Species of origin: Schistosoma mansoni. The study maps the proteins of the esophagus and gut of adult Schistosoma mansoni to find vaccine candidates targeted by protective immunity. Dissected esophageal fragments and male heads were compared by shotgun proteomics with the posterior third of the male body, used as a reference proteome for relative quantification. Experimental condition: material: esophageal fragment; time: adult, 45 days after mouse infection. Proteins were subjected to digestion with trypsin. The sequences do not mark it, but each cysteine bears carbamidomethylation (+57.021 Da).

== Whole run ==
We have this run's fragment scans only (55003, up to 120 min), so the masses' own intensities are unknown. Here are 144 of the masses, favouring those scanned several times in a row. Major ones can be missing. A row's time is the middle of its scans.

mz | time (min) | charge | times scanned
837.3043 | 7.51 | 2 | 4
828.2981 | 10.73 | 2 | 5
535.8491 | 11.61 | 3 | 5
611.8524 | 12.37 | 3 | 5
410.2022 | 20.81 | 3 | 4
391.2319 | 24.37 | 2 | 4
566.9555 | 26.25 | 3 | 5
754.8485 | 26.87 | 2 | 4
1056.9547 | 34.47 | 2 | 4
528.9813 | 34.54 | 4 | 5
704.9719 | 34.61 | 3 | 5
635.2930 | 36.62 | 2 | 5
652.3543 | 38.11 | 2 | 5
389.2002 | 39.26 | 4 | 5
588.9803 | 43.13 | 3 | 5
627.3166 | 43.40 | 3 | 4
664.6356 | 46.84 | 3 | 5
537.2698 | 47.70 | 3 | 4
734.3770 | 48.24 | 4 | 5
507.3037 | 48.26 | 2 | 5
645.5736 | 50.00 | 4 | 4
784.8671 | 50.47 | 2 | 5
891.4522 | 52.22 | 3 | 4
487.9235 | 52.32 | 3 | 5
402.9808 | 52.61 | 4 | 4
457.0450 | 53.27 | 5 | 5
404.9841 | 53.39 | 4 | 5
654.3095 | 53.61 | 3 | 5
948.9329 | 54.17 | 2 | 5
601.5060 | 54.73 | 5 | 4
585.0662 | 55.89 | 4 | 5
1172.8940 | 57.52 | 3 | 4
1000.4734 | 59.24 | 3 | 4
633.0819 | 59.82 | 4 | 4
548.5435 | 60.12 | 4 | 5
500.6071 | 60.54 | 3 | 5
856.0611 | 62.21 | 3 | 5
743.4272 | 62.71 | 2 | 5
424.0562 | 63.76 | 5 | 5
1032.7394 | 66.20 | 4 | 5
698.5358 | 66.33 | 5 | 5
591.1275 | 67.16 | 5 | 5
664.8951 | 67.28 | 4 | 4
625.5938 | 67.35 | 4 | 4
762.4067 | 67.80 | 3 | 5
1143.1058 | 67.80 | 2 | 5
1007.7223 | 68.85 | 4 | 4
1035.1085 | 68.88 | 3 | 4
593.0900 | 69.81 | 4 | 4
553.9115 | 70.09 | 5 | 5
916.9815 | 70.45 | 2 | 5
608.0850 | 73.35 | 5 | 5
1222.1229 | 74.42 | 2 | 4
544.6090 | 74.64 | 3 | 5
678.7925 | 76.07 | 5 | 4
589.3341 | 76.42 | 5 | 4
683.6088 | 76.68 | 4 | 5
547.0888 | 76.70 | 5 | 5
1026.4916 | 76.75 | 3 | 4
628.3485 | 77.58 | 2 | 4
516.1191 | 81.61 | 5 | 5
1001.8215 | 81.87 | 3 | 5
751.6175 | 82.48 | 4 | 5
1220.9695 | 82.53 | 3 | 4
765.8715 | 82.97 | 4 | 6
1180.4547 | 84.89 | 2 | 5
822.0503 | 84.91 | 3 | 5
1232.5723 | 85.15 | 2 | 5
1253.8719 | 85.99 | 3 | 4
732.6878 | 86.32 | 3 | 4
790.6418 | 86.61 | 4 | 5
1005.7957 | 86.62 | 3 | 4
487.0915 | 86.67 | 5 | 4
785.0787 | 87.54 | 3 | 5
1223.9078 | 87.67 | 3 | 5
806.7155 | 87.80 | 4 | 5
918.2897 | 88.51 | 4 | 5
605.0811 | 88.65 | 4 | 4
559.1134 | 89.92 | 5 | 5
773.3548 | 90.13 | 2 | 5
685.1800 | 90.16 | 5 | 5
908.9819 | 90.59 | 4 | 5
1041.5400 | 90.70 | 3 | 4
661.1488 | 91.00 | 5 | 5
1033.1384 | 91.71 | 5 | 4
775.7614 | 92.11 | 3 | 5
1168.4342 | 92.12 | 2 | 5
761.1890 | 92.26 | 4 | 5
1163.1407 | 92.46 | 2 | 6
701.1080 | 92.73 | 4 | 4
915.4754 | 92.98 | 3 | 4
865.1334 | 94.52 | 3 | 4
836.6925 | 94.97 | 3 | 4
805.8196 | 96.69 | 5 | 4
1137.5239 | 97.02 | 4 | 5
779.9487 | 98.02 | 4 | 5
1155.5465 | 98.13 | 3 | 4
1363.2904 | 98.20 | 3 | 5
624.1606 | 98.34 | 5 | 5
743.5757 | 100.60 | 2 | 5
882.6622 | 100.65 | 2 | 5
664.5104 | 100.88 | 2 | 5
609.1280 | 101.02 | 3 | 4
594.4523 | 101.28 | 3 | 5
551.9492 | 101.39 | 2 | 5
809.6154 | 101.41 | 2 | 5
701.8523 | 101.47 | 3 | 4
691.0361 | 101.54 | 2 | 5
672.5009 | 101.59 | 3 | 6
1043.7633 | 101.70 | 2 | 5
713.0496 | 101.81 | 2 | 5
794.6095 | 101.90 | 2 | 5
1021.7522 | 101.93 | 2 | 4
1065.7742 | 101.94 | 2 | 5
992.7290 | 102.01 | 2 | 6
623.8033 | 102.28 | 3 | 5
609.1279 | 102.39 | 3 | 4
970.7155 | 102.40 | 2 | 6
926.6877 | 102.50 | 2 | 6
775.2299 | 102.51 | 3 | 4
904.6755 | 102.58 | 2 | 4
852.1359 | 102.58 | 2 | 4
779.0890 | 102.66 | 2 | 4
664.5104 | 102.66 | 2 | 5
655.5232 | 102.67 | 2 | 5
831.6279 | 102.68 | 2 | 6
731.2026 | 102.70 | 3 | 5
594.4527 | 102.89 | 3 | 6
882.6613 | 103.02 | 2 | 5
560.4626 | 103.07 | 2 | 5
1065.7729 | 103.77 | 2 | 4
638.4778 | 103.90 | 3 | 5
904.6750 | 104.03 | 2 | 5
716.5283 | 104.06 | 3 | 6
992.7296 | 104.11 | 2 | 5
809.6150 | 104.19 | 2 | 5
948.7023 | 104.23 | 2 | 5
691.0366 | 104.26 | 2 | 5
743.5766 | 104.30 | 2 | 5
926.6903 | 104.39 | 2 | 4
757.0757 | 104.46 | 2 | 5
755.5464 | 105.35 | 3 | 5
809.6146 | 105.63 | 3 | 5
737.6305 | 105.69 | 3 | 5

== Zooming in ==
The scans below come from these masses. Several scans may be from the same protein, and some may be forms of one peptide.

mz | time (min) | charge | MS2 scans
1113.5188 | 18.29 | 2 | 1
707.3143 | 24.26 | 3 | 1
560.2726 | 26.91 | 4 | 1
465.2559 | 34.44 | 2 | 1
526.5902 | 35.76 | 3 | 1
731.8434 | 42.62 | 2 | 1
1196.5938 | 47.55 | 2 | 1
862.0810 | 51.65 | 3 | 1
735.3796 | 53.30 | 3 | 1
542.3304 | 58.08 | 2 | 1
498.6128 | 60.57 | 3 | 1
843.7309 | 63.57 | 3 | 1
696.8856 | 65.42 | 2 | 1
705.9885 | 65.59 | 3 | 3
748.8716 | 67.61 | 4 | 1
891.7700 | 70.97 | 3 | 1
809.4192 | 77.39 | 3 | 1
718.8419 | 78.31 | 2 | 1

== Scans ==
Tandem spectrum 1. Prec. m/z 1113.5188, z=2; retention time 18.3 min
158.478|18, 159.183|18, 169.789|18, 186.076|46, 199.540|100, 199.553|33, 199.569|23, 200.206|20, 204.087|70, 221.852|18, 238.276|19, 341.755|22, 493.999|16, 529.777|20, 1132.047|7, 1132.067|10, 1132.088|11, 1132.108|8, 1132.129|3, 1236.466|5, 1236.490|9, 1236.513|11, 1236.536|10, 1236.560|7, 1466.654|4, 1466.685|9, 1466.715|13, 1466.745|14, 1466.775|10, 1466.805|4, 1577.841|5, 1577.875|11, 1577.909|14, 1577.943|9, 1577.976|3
Putative IDs: none found

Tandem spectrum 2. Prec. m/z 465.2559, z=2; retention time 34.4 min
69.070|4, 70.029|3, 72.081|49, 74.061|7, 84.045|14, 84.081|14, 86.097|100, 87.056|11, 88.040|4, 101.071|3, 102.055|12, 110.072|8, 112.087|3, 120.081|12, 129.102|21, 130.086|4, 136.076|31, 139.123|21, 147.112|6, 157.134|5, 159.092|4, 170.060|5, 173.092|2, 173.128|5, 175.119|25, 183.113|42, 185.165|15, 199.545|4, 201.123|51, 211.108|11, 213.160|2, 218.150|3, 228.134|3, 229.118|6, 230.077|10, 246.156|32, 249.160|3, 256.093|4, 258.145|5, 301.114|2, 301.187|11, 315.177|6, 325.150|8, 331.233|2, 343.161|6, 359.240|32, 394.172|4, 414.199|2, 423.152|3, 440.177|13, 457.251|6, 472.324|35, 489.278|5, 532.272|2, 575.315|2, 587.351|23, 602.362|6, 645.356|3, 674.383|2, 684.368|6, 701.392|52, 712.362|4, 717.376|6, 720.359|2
Putative IDs:
* EVNDLIAR (very strong)
Protein: a variant or close relative of O-methyltransferase (A0A5K4F6Z2)
Assigned peaks: 86.097: imm L/I; 701.392: y6; 201.123: a2; 72.081: imm V; 472.324: y4; 359.240: y3; 246.156: y2; 175.119: y1; 587.351: y5; 84.045: imm E-H2O; 440.177: b4-H2O; 102.055: a1; 211.108: b2-H2O; 87.056: imm N; 230.077: internal ND; 325.150: b3-H2O; 343.161: b3; 229.118: b2; 88.040: imm D; 112.087: imm R-NH3

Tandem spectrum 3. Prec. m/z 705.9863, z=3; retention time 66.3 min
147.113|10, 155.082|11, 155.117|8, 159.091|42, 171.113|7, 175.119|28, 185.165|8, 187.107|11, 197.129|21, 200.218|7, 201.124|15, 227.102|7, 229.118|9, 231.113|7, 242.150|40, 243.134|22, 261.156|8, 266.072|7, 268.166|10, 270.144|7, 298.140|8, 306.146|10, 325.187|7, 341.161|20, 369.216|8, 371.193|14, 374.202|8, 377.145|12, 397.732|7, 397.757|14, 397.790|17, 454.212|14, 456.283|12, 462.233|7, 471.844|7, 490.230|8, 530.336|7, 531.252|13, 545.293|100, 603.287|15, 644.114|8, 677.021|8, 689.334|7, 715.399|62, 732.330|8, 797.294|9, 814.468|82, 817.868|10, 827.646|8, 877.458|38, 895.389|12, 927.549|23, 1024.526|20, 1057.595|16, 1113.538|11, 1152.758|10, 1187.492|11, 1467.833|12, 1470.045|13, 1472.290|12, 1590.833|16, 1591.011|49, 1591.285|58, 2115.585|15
Putative IDs:
* FDNLPGWVEYYENNNNK (strong)
Protein: protein-serine/threonine phosphatase (A0A3Q0KSI8)
Assigned peaks: 159.091: imm W; 603.287: y5; 377.145: b3; 895.389: y7; 1187.492: y9; 147.113: y1; 490.230: b4; 261.156: y2; 732.330: y6; 462.233: a4
Probable co-eluting peptide: GALLEIVGLPEATK/2 at m/z 705.91, with 242.150: b3; 545.293: y5; 715.399: y7; 814.468: y8; 927.549: y9

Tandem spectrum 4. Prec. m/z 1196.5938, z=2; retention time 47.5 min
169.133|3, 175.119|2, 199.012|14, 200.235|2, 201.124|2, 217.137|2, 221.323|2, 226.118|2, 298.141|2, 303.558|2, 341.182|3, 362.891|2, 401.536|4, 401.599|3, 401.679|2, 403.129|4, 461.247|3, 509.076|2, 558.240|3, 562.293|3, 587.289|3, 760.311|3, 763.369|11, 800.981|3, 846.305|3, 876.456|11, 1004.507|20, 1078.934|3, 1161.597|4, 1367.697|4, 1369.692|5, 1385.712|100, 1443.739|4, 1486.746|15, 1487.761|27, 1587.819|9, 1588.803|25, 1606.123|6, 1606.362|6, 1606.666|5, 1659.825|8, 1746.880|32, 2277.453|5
Putative IDs: unidentified

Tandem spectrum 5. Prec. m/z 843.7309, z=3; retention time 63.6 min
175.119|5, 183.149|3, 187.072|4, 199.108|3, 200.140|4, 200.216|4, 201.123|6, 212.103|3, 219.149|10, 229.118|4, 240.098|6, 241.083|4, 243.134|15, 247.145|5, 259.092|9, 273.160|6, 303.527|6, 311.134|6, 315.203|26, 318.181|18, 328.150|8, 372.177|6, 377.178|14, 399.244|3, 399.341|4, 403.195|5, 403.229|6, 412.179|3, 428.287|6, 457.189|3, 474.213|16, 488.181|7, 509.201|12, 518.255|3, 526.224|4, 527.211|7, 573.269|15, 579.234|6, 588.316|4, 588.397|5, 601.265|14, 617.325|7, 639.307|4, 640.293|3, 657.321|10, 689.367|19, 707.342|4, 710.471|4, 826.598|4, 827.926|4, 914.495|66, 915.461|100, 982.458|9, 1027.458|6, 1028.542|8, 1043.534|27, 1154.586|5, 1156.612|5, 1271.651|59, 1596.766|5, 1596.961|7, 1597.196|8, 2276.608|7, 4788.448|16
Putative IDs:
* (-17.03)-QQATDLQQSM(+15.99)LEELPETCLPAK (very strong)
Protein: NDRG4 protein (S33 family) (A0A5K4EMY6)
Assigned peaks: 915.461: y8; 315.203: y3; 689.367: y6; 601.265: internal PETCL; 509.201: b5-H2O; 1028.542: y9; 328.150: internal PET; 488.181: internal PETC; 527.211: b5; 372.177: internal LEE; 428.287: y4; 201.123: y2-NH3; 240.098: b2; 311.134: b3; 200.140: y2-H2O; 588.316: y5; 212.103: a2; 640.293: b6; 412.179: b4

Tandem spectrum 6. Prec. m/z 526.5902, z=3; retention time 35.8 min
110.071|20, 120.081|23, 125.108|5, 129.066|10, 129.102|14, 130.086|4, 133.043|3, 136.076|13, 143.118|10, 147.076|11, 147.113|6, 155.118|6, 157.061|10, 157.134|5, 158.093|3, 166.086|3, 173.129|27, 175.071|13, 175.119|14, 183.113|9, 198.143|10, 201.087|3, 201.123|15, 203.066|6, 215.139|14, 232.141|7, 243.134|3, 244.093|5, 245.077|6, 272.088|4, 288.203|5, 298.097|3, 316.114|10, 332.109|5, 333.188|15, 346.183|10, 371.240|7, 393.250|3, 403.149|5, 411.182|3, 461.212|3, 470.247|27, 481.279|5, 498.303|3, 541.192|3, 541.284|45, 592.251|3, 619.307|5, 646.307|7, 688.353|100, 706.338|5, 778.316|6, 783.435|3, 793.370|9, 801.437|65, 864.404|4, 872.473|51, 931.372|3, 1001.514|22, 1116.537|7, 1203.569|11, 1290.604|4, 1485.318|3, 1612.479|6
Putative IDs:
* LSSSSDEALFAHTGR (very strong)
Protein: Ubiquitin conjugation factor E4 A (A0A3Q0KDX8)
Assigned peaks: 688.353: y6; 801.437: y7; 872.473: y8; 541.284: y5; 173.129: a2; 470.247: y4; 120.081: imm F; 1001.514: y9; 110.071: imm H; 201.123: b2; 333.188: y3; 175.119: y1; 175.071: internal SS; 147.076: internal SS-CO; 1203.569: y11; 316.114: internal DEA; 157.061: internal SS-H2O; 183.113: b2-H2O; 1116.537: y10; 232.141: y2; 203.066: internal SD; 245.077: internal DE; 403.149: internal SDEA; 332.109: internal SDE; 1290.604: y12; 201.087: internal EA; 158.093: y1-NH3

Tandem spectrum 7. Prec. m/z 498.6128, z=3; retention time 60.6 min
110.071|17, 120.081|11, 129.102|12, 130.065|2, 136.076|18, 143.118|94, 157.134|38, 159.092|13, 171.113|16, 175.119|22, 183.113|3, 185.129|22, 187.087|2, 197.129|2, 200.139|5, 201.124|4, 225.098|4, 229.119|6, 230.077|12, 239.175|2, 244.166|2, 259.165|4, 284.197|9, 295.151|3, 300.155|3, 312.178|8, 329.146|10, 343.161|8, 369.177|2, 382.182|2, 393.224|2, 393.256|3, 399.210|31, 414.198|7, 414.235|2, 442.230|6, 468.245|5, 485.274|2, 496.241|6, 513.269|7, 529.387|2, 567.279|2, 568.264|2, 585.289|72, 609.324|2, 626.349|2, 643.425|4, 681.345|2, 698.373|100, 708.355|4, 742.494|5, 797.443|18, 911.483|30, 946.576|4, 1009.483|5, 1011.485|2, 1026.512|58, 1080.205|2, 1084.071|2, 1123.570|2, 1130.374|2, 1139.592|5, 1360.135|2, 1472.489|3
Putative IDs:
* GIIAIDNVLWSHR (very strong)
Protein: O-methyltransferase (A0A5K4F6Z2)
Assigned peaks: 698.373: y5; 143.118: a2; 585.289: y4; 1026.512: y8; 157.134: internal IA-CO; 399.210: y3; 911.483: y7; 185.129: internal IA; 175.119: y1; 797.443: y6; 110.071: imm H; 171.113: b2; 159.092: imm W; 230.077: internal DN; 329.146: internal DNV; 284.197: b3; 343.161: internal IDN; 312.178: y2; 414.198: internal AIDN; 442.230: internal IDNV; 229.119: internal ID; 1139.592: y9; 1009.483: y8-NH3; 225.098: internal SH; 201.124: internal ID-CO; 295.151: y2-NH3; 300.155: internal AID; 681.345: y5-NH3; 382.182: y3-NH3; 567.279: y4-H2O; 568.264: y4-NH3

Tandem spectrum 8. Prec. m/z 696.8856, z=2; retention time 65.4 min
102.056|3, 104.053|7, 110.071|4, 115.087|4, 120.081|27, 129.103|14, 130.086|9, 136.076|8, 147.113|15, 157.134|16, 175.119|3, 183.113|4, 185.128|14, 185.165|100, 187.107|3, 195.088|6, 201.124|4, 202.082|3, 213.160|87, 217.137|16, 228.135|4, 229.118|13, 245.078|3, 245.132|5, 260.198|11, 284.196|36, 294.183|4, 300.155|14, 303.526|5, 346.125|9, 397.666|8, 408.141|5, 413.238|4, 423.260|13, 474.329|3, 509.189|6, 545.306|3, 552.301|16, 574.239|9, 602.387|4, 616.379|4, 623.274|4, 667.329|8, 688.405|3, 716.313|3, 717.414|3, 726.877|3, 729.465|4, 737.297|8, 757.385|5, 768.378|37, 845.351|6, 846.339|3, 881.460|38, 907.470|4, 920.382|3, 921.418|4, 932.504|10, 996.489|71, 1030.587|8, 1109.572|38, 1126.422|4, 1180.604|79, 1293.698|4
Putative IDs:
* VLALDITDEYLK (very strong)
Protein: O-methyltransferase (A0A5K4F6Z2)
Assigned peaks: 185.165: a2; 213.160: b2; 1180.604: y10; 996.489: y8; 1109.572: y9; 881.460: y7; 768.378: y6; 284.196: b3; 552.301: y4; 157.134: internal LA-CO; 147.113: y1; 129.103: y1-H2O; 185.128: internal LA; 300.155: internal ALD; 423.260: y3; 229.118: internal LD; 260.198: y2; 346.125: internal TDE; 130.086: y1-NH3; 667.329: y5; 136.076: imm Y; 509.189: internal TDEY; 408.141: internal DEY; 413.238: internal LALD; 1293.698: y11; 201.124: internal LD-CO; 102.056: imm E; 245.078: internal DE
Probable co-eluting peptide: MLVDDVGDVTITNDGATILK/3 at m/z 697.36, with 245.132: b2; 474.329: y4; 602.387: y6; 717.414: y7; 932.504: y9

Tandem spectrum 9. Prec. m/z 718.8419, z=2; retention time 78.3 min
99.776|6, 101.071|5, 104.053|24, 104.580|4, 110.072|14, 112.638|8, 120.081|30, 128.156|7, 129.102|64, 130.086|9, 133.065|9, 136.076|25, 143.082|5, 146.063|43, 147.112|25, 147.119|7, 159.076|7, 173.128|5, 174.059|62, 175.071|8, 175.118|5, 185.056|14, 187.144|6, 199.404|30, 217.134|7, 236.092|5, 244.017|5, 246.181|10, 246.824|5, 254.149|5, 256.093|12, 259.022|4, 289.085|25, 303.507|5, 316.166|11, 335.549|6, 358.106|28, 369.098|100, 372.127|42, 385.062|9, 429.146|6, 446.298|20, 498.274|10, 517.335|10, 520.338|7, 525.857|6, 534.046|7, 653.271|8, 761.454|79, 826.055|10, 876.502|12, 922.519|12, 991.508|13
Putative IDs:
* (+42.01)-MDSADNPFASLVK (very strong)
Protein: Ubiquitin conjugation factor E4 A (A0A3Q0KDX8)
Assigned peaks: 761.454: y7; 129.102: y1-H2O; 174.059: b1; 146.063: a1; 120.081: imm F; 358.106: b3-H2O; 289.085: b2; 147.112: y1; 104.053: imm M; 446.298: y4; 316.166: internal PFA; 517.335: y5; 246.181: y2; 130.086: y1-NH3; 159.076: internal SA; 429.146: b4-H2O

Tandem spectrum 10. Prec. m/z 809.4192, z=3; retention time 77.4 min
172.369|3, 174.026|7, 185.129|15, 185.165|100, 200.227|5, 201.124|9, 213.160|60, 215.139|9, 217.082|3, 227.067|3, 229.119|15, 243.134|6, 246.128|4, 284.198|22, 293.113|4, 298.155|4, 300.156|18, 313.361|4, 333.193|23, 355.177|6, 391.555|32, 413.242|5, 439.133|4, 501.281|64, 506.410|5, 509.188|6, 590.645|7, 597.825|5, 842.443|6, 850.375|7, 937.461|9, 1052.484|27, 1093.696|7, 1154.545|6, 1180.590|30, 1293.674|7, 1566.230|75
Relative to scan 8, the neutral mass is about 1033.48 Da heavier. Recurring here: scan 8's b2 and b3. Moved by the same mass: that scan's y1 to 1180.590 (y9 here), y2 to 1293.674 (y10 here).
Putative IDs:
* VLALDITDEYLKDYCLPAWK (strong)
Protein: O-methyltransferase (A0A5K4F6Z2)
Assigned peaks: 185.165: a2; 501.281: y4; 213.160: b2; 1180.590: y9; 1052.484: y8; 333.193: y2; 284.198: b3; 300.156: internal ALD; 185.129: internal LA; 229.119: internal LD; 937.461: y7; 201.124: internal LD-CO; 215.139: internal IT; 1293.674: y10; 355.177: internal PAW; 509.188: internal TDEY; 413.242: internal LALD; 293.113: internal EY; 439.133: internal DYC; 217.082: internal TD

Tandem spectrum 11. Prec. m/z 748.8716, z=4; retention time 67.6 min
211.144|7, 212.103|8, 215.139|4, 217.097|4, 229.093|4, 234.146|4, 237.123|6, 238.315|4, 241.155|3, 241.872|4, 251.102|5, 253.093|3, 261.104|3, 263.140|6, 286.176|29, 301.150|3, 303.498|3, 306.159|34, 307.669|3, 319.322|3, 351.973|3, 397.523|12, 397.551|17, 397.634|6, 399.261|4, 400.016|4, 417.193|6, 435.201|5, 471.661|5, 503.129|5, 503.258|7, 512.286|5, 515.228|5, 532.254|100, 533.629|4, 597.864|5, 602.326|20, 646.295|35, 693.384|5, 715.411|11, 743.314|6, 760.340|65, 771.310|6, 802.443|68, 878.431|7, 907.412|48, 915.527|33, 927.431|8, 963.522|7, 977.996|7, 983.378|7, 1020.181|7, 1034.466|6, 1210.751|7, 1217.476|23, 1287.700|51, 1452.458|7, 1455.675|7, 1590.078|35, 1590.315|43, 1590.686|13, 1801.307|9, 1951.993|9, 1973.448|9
Putative IDs:
* TAIITYHDIGTNHTSFLSLFNNPEMR (strong)
Protein: NDRG4 protein (S33 family) (A0A5K4EMY6)
Assigned peaks: 532.254: y4; 760.340: y6; 907.412: y7; 646.295: y5; 306.159: y2; 286.176: b3; 743.314: y6-NH3; 417.193: y3-H2O; 515.228: y4-NH3; 435.201: y3; 399.261: b4

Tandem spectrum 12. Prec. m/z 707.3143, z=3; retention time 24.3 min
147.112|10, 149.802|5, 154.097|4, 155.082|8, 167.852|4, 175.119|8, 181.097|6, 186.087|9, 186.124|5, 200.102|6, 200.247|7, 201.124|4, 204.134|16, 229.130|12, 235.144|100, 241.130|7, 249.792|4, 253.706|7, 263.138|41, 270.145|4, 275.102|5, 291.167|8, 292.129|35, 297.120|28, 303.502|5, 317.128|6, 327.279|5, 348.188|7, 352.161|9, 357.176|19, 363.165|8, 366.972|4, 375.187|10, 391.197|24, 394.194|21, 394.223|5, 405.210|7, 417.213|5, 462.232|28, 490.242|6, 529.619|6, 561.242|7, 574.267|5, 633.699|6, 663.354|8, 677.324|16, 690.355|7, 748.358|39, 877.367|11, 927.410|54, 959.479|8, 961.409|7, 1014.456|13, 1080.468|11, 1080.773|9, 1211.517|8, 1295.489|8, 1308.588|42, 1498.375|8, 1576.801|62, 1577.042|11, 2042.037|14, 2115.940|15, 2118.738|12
Putative IDs: no confident match

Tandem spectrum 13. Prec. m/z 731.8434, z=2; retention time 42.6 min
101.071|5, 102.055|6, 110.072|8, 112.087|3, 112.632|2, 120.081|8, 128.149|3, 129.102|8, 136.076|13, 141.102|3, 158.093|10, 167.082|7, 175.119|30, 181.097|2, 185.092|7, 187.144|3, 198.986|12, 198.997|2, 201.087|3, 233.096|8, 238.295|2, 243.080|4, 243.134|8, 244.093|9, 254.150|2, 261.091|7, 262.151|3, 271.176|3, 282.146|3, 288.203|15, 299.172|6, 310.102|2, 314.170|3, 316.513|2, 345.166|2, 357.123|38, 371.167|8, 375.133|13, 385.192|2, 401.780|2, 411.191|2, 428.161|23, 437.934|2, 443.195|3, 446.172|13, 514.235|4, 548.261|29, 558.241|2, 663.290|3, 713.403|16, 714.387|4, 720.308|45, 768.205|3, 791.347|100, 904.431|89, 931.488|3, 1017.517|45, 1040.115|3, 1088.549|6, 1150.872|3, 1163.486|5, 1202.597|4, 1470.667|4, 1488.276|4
Putative IDs:
* EMNALIAGDNCVR (very strong)
Protein: a variant or close relative of O-methyltransferase (A0A5K4F6Z2)
Assigned peaks: 791.347: y7; 904.431: y8; 1017.517: y9; 720.308: y6; 357.123: b3-H2O; 175.119: y1; 548.261: y4; 428.161: b4-H2O; 375.133: b3; 446.172: b4; 158.093: y1-NH3; 244.093: internal AGD; 233.096: a2; 261.091: b2; 299.172: internal NAL; 102.055: a1; 1088.549: y10; 1202.597: y11; 243.080: b2-H2O; 112.087: imm R-NH3; 663.290: y5

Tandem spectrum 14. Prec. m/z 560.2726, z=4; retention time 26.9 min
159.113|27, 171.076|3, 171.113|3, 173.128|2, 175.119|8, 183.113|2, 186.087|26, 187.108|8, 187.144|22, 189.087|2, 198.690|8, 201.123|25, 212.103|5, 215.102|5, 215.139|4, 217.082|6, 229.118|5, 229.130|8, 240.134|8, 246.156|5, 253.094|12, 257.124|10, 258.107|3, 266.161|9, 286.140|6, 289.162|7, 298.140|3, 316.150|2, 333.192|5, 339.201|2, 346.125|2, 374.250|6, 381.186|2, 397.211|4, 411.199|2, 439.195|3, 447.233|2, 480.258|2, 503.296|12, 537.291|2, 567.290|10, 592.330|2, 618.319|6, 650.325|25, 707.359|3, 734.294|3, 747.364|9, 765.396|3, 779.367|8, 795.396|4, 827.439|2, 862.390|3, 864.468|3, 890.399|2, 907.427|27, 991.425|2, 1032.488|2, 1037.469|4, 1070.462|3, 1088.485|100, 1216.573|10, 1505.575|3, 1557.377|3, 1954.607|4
Putative IDs:
* GGAAVDLSVDHKPEDEDEKAR (very strong)
Protein: protein-serine/threonine phosphatase (A0A3Q0KSI8)
Assigned peaks: 1088.485: y9; 159.113: internal SV-CO; 186.087: b3; 201.123: internal LS; 503.296: y4; 253.094: internal DH; 257.124: b4; 1216.573: y10; 266.161: internal HK; 747.364: y6; 187.108: internal SV; 175.119: y1; 229.130: y2-NH3; 286.140: internal AVD; 618.319: y5; 374.250: y3; 246.156: y2; 229.118: internal DL; 215.102: internal VD; 171.113: internal AV; 439.195: internal SVDH; 862.390: y7; 298.140: internal DLS-H2O; 381.186: internal DHK; 173.128: internal LS-CO; 1032.488: b20^2; 183.113: internal LS-H2O; 991.425: y8; 316.150: internal DLS; 480.258: internal VDHK

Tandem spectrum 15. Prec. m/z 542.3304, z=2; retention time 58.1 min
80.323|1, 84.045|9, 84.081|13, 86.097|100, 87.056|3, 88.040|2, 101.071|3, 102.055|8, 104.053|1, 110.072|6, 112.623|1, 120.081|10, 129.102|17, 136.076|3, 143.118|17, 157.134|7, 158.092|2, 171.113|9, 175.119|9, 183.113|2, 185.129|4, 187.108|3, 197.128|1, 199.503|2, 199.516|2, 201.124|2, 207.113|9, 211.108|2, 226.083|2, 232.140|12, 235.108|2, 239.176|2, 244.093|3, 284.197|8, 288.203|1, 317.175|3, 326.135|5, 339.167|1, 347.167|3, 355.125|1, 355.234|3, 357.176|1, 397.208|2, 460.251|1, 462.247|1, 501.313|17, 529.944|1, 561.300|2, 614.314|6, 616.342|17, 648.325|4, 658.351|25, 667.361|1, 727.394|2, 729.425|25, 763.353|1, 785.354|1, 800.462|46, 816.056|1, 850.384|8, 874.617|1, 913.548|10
Putative IDs:
* GIIAIDNVLR (very strong)
Protein: a variant or close relative of O-methyltransferase (A0A5K4F6Z2)
Assigned peaks: 86.097: imm L/I; 800.462: y7; 729.425: y6; 616.342: y5; 143.118: a2; 501.313: y4; 913.548: y8; 171.113: b2; 175.119: y1; 284.197: b3; 157.134: internal IA-CO; 185.129: internal IA; 87.056: imm N; 355.234: b4; 158.092: y1-NH3; 88.040: imm D; 288.203: y2
Probable co-eluting peptide: SFSDWTWR/2 at m/z 542.75, with 235.108: b2; 462.247: y3; 648.325: y4; 763.353: y5; 850.384: y6

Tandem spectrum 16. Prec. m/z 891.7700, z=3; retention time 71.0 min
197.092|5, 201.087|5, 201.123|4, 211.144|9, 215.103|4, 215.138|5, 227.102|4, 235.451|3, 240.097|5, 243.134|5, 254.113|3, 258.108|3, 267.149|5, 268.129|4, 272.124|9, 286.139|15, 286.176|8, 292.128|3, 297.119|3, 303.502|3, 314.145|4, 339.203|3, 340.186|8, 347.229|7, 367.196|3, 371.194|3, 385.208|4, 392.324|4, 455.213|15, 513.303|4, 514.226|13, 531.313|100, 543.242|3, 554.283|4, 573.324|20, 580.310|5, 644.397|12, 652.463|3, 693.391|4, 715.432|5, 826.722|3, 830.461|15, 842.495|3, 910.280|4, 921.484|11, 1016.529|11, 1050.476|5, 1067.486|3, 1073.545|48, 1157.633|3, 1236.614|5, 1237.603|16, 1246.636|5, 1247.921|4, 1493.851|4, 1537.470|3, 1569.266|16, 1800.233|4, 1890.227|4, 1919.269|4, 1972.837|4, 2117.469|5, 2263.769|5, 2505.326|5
Putative IDs:
* AEANQPLEDVLEQYGGEDALPSSIK (very strong)
Protein: protein-serine/threonine phosphatase (A0A3Q0KSI8)
Assigned peaks: 531.313: y5; 1073.545: y11; 455.213: internal PLED; 830.461: y8; 514.226: b5; 644.397: y6; 1016.529: y10; 211.144: internal PL; 272.124: b3; 340.186: internal PLE; 347.229: y3; 243.134: internal LE; 1050.476: b10-NH3; 201.087: b2; 215.138: internal LE-CO; 240.097: internal EQ-H2O; 715.432: y7; 1236.614: y12; 554.283: internal PLEDV; 513.303: y5-H2O; 201.123: internal SI; 385.208: internal LPSS; 215.103: internal DV; 314.145: internal ANQ; 258.108: internal EQ; 339.203: internal QPL; 254.113: b3-H2O; 371.194: internal LEQ; 292.128: internal QY

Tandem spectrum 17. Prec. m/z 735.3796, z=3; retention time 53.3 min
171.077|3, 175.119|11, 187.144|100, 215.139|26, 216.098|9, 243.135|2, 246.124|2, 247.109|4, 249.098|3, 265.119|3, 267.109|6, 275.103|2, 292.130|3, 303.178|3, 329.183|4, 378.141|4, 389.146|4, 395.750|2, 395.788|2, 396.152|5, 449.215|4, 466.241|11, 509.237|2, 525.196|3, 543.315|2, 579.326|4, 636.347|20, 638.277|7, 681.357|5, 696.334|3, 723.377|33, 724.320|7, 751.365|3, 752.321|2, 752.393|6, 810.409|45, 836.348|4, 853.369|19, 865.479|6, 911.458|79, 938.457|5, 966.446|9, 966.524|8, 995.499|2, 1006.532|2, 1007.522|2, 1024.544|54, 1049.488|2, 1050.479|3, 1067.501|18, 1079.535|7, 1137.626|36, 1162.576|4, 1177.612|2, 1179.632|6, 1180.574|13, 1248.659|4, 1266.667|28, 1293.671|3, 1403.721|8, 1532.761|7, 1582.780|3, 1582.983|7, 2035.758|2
Putative IDs:
* TLTNLEEHEILTSSGLYQR (very strong)
Protein: NDRG4 protein (S33 family) (A0A5K4EMY6)
Assigned peaks: 187.144: a2; 911.458: y8; 1024.544: y9; 810.409: y7; 1137.626: y10; 723.377: y6; 1266.667: y11; 215.139: b2; 636.347: y5; 1067.501: b9; 1180.574: b10; 175.119: y1; 466.241: y3; 216.098: internal TN; 1403.721: y12; 1532.761: y13; 267.109: internal EH; 938.457: b8; 396.152: internal EEH; 579.326: y4; 449.215: y3-NH3; 1162.576: b10-H2O; 378.141: internal EEH-H2O; 329.183: internal LTN; 1248.659: y11-H2O; 292.130: internal YQ; 1050.479: b9-NH3; 525.196: internal EEHE; 1293.671: b11; 249.098: internal EH-H2O; 303.178: y2; 995.499: y17^2; 243.135: internal LE; 1006.532: y9-H2O; 1049.488: b9-H2O; 543.315: b5; 509.237: internal LEEH; 1007.522: y9-NH3

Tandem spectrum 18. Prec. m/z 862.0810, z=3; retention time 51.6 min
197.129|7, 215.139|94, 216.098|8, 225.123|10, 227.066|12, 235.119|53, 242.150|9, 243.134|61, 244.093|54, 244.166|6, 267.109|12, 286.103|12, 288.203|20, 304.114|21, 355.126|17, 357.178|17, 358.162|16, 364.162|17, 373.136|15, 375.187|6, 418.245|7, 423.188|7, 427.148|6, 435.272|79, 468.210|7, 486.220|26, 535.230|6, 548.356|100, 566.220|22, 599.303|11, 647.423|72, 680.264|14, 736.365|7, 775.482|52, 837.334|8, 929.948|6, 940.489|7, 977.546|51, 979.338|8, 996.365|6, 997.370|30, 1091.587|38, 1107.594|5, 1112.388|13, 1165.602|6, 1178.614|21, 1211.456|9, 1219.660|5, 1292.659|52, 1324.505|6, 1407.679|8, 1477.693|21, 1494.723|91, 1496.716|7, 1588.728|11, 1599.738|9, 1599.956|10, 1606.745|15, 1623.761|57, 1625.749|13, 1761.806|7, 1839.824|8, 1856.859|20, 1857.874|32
Putative IDs:
* LEDQLQPHESDNSNDSQVIFLR (very strong)
Protein: Ubiquitin conjugation factor E4 A (A0A3Q0KDX8)
Assigned peaks: 548.356: y4; 215.139: a2; 1494.723: y13; 435.272: y3; 647.423: y5; 243.134: b2; 1623.761: y14; 244.093: internal DQ; 235.119: internal PH; 1292.659: y11; 775.482: y6; 977.546: y8; 1091.587: y9; 1857.874: y16; 486.220: b4; 566.220: internal PHESD; 1178.614: y10; 1477.693: y13-NH3; 288.203: y2; 355.126: internal EDQ-H2O; 357.178: internal DQL; 364.162: internal PHE; 358.162: b3; 1606.745: y14-NH3; 373.136: internal EDQ; 680.264: internal PHESDN; 267.109: internal HE; 599.303: b5; 225.123: b2-H2O; 242.150: internal QL; 1407.679: y12; 216.098: internal SQ; 468.210: b4-H2O; 418.245: y3-NH3

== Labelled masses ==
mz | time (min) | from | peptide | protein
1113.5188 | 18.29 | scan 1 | unassigned | -
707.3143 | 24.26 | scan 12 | unassigned | -
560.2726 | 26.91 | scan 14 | GGAAVDLSVDHKPEDEDEKAR | protein-serine/threonine phosphatase (A0A3Q0KSI8)
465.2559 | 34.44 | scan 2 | EVNDLIAR | a variant or close relative of O-methyltransferase (A0A5K4F6Z2)
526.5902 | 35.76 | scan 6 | LSSSSDEALFAHTGR | Ubiquitin conjugation factor E4 A (A0A3Q0KDX8)
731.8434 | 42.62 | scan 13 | EMNALIAGDNCVR | a variant or close relative of O-methyltransferase (A0A5K4F6Z2)
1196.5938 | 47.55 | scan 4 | unassigned | -
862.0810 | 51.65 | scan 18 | LEDQLQPHESDNSNDSQVIFLR | Ubiquitin conjugation factor E4 A (A0A3Q0KDX8)
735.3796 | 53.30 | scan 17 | TLTNLEEHEILTSSGLYQR | NDRG4 protein (S33 family) (A0A5K4EMY6)
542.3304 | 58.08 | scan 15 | GIIAIDNVLR | a variant or close relative of O-methyltransferase (A0A5K4F6Z2)
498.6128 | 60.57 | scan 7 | GIIAIDNVLWSHR | O-methyltransferase (A0A5K4F6Z2)
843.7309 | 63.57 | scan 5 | (-17.03)-QQATDLQQSM(+15.99)LEELPETCLPAK | NDRG4 protein (S33 family) (A0A5K4EMY6)
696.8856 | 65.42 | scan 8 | VLALDITDEYLK | O-methyltransferase (A0A5K4F6Z2)
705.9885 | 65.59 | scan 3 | FDNLPGWVEYYENNNNK | protein-serine/threonine phosphatase (A0A3Q0KSI8)
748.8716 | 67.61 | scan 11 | TAIITYHDIGTNHTSFLSLFNNPEMR | NDRG4 protein (S33 family) (A0A5K4EMY6)
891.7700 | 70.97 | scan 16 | AEANQPLEDVLEQYGGEDALPSSIK | protein-serine/threonine phosphatase (A0A3Q0KSI8)
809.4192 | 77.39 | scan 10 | VLALDITDEYLKDYCLPAWK | O-methyltransferase (A0A5K4F6Z2)
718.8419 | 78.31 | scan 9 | (+42.01)-MDSADNPFASLVK | Ubiquitin conjugation factor E4 A (A0A3Q0KDX8)

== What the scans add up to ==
- Scans 2, 7, 8, 10, 13 and 15: 6 peptides of O-methyltransferase (A0A5K4F6Z2) or of its close relatives.
- Scans 3, 14 and 16: 3 peptides of protein-serine/threonine phosphatase (A0A3Q0KSI8). These scans cover residues 158-182, 401-421 and 583-599 of its 697 residues.
- Scans 5, 11 and 17: 3 peptides of NDRG4 protein (S33 family) (A0A5K4EMY6). These scans cover residues 37-55, 65-90 and 396-417 of its 424 residues.
- Scans 6, 9 and 18: 3 peptides of Ubiquitin conjugation factor E4 A (A0A3Q0KDX8). These scans cover residues 1-13, 537-558 and 917-931 of its 1188 residues.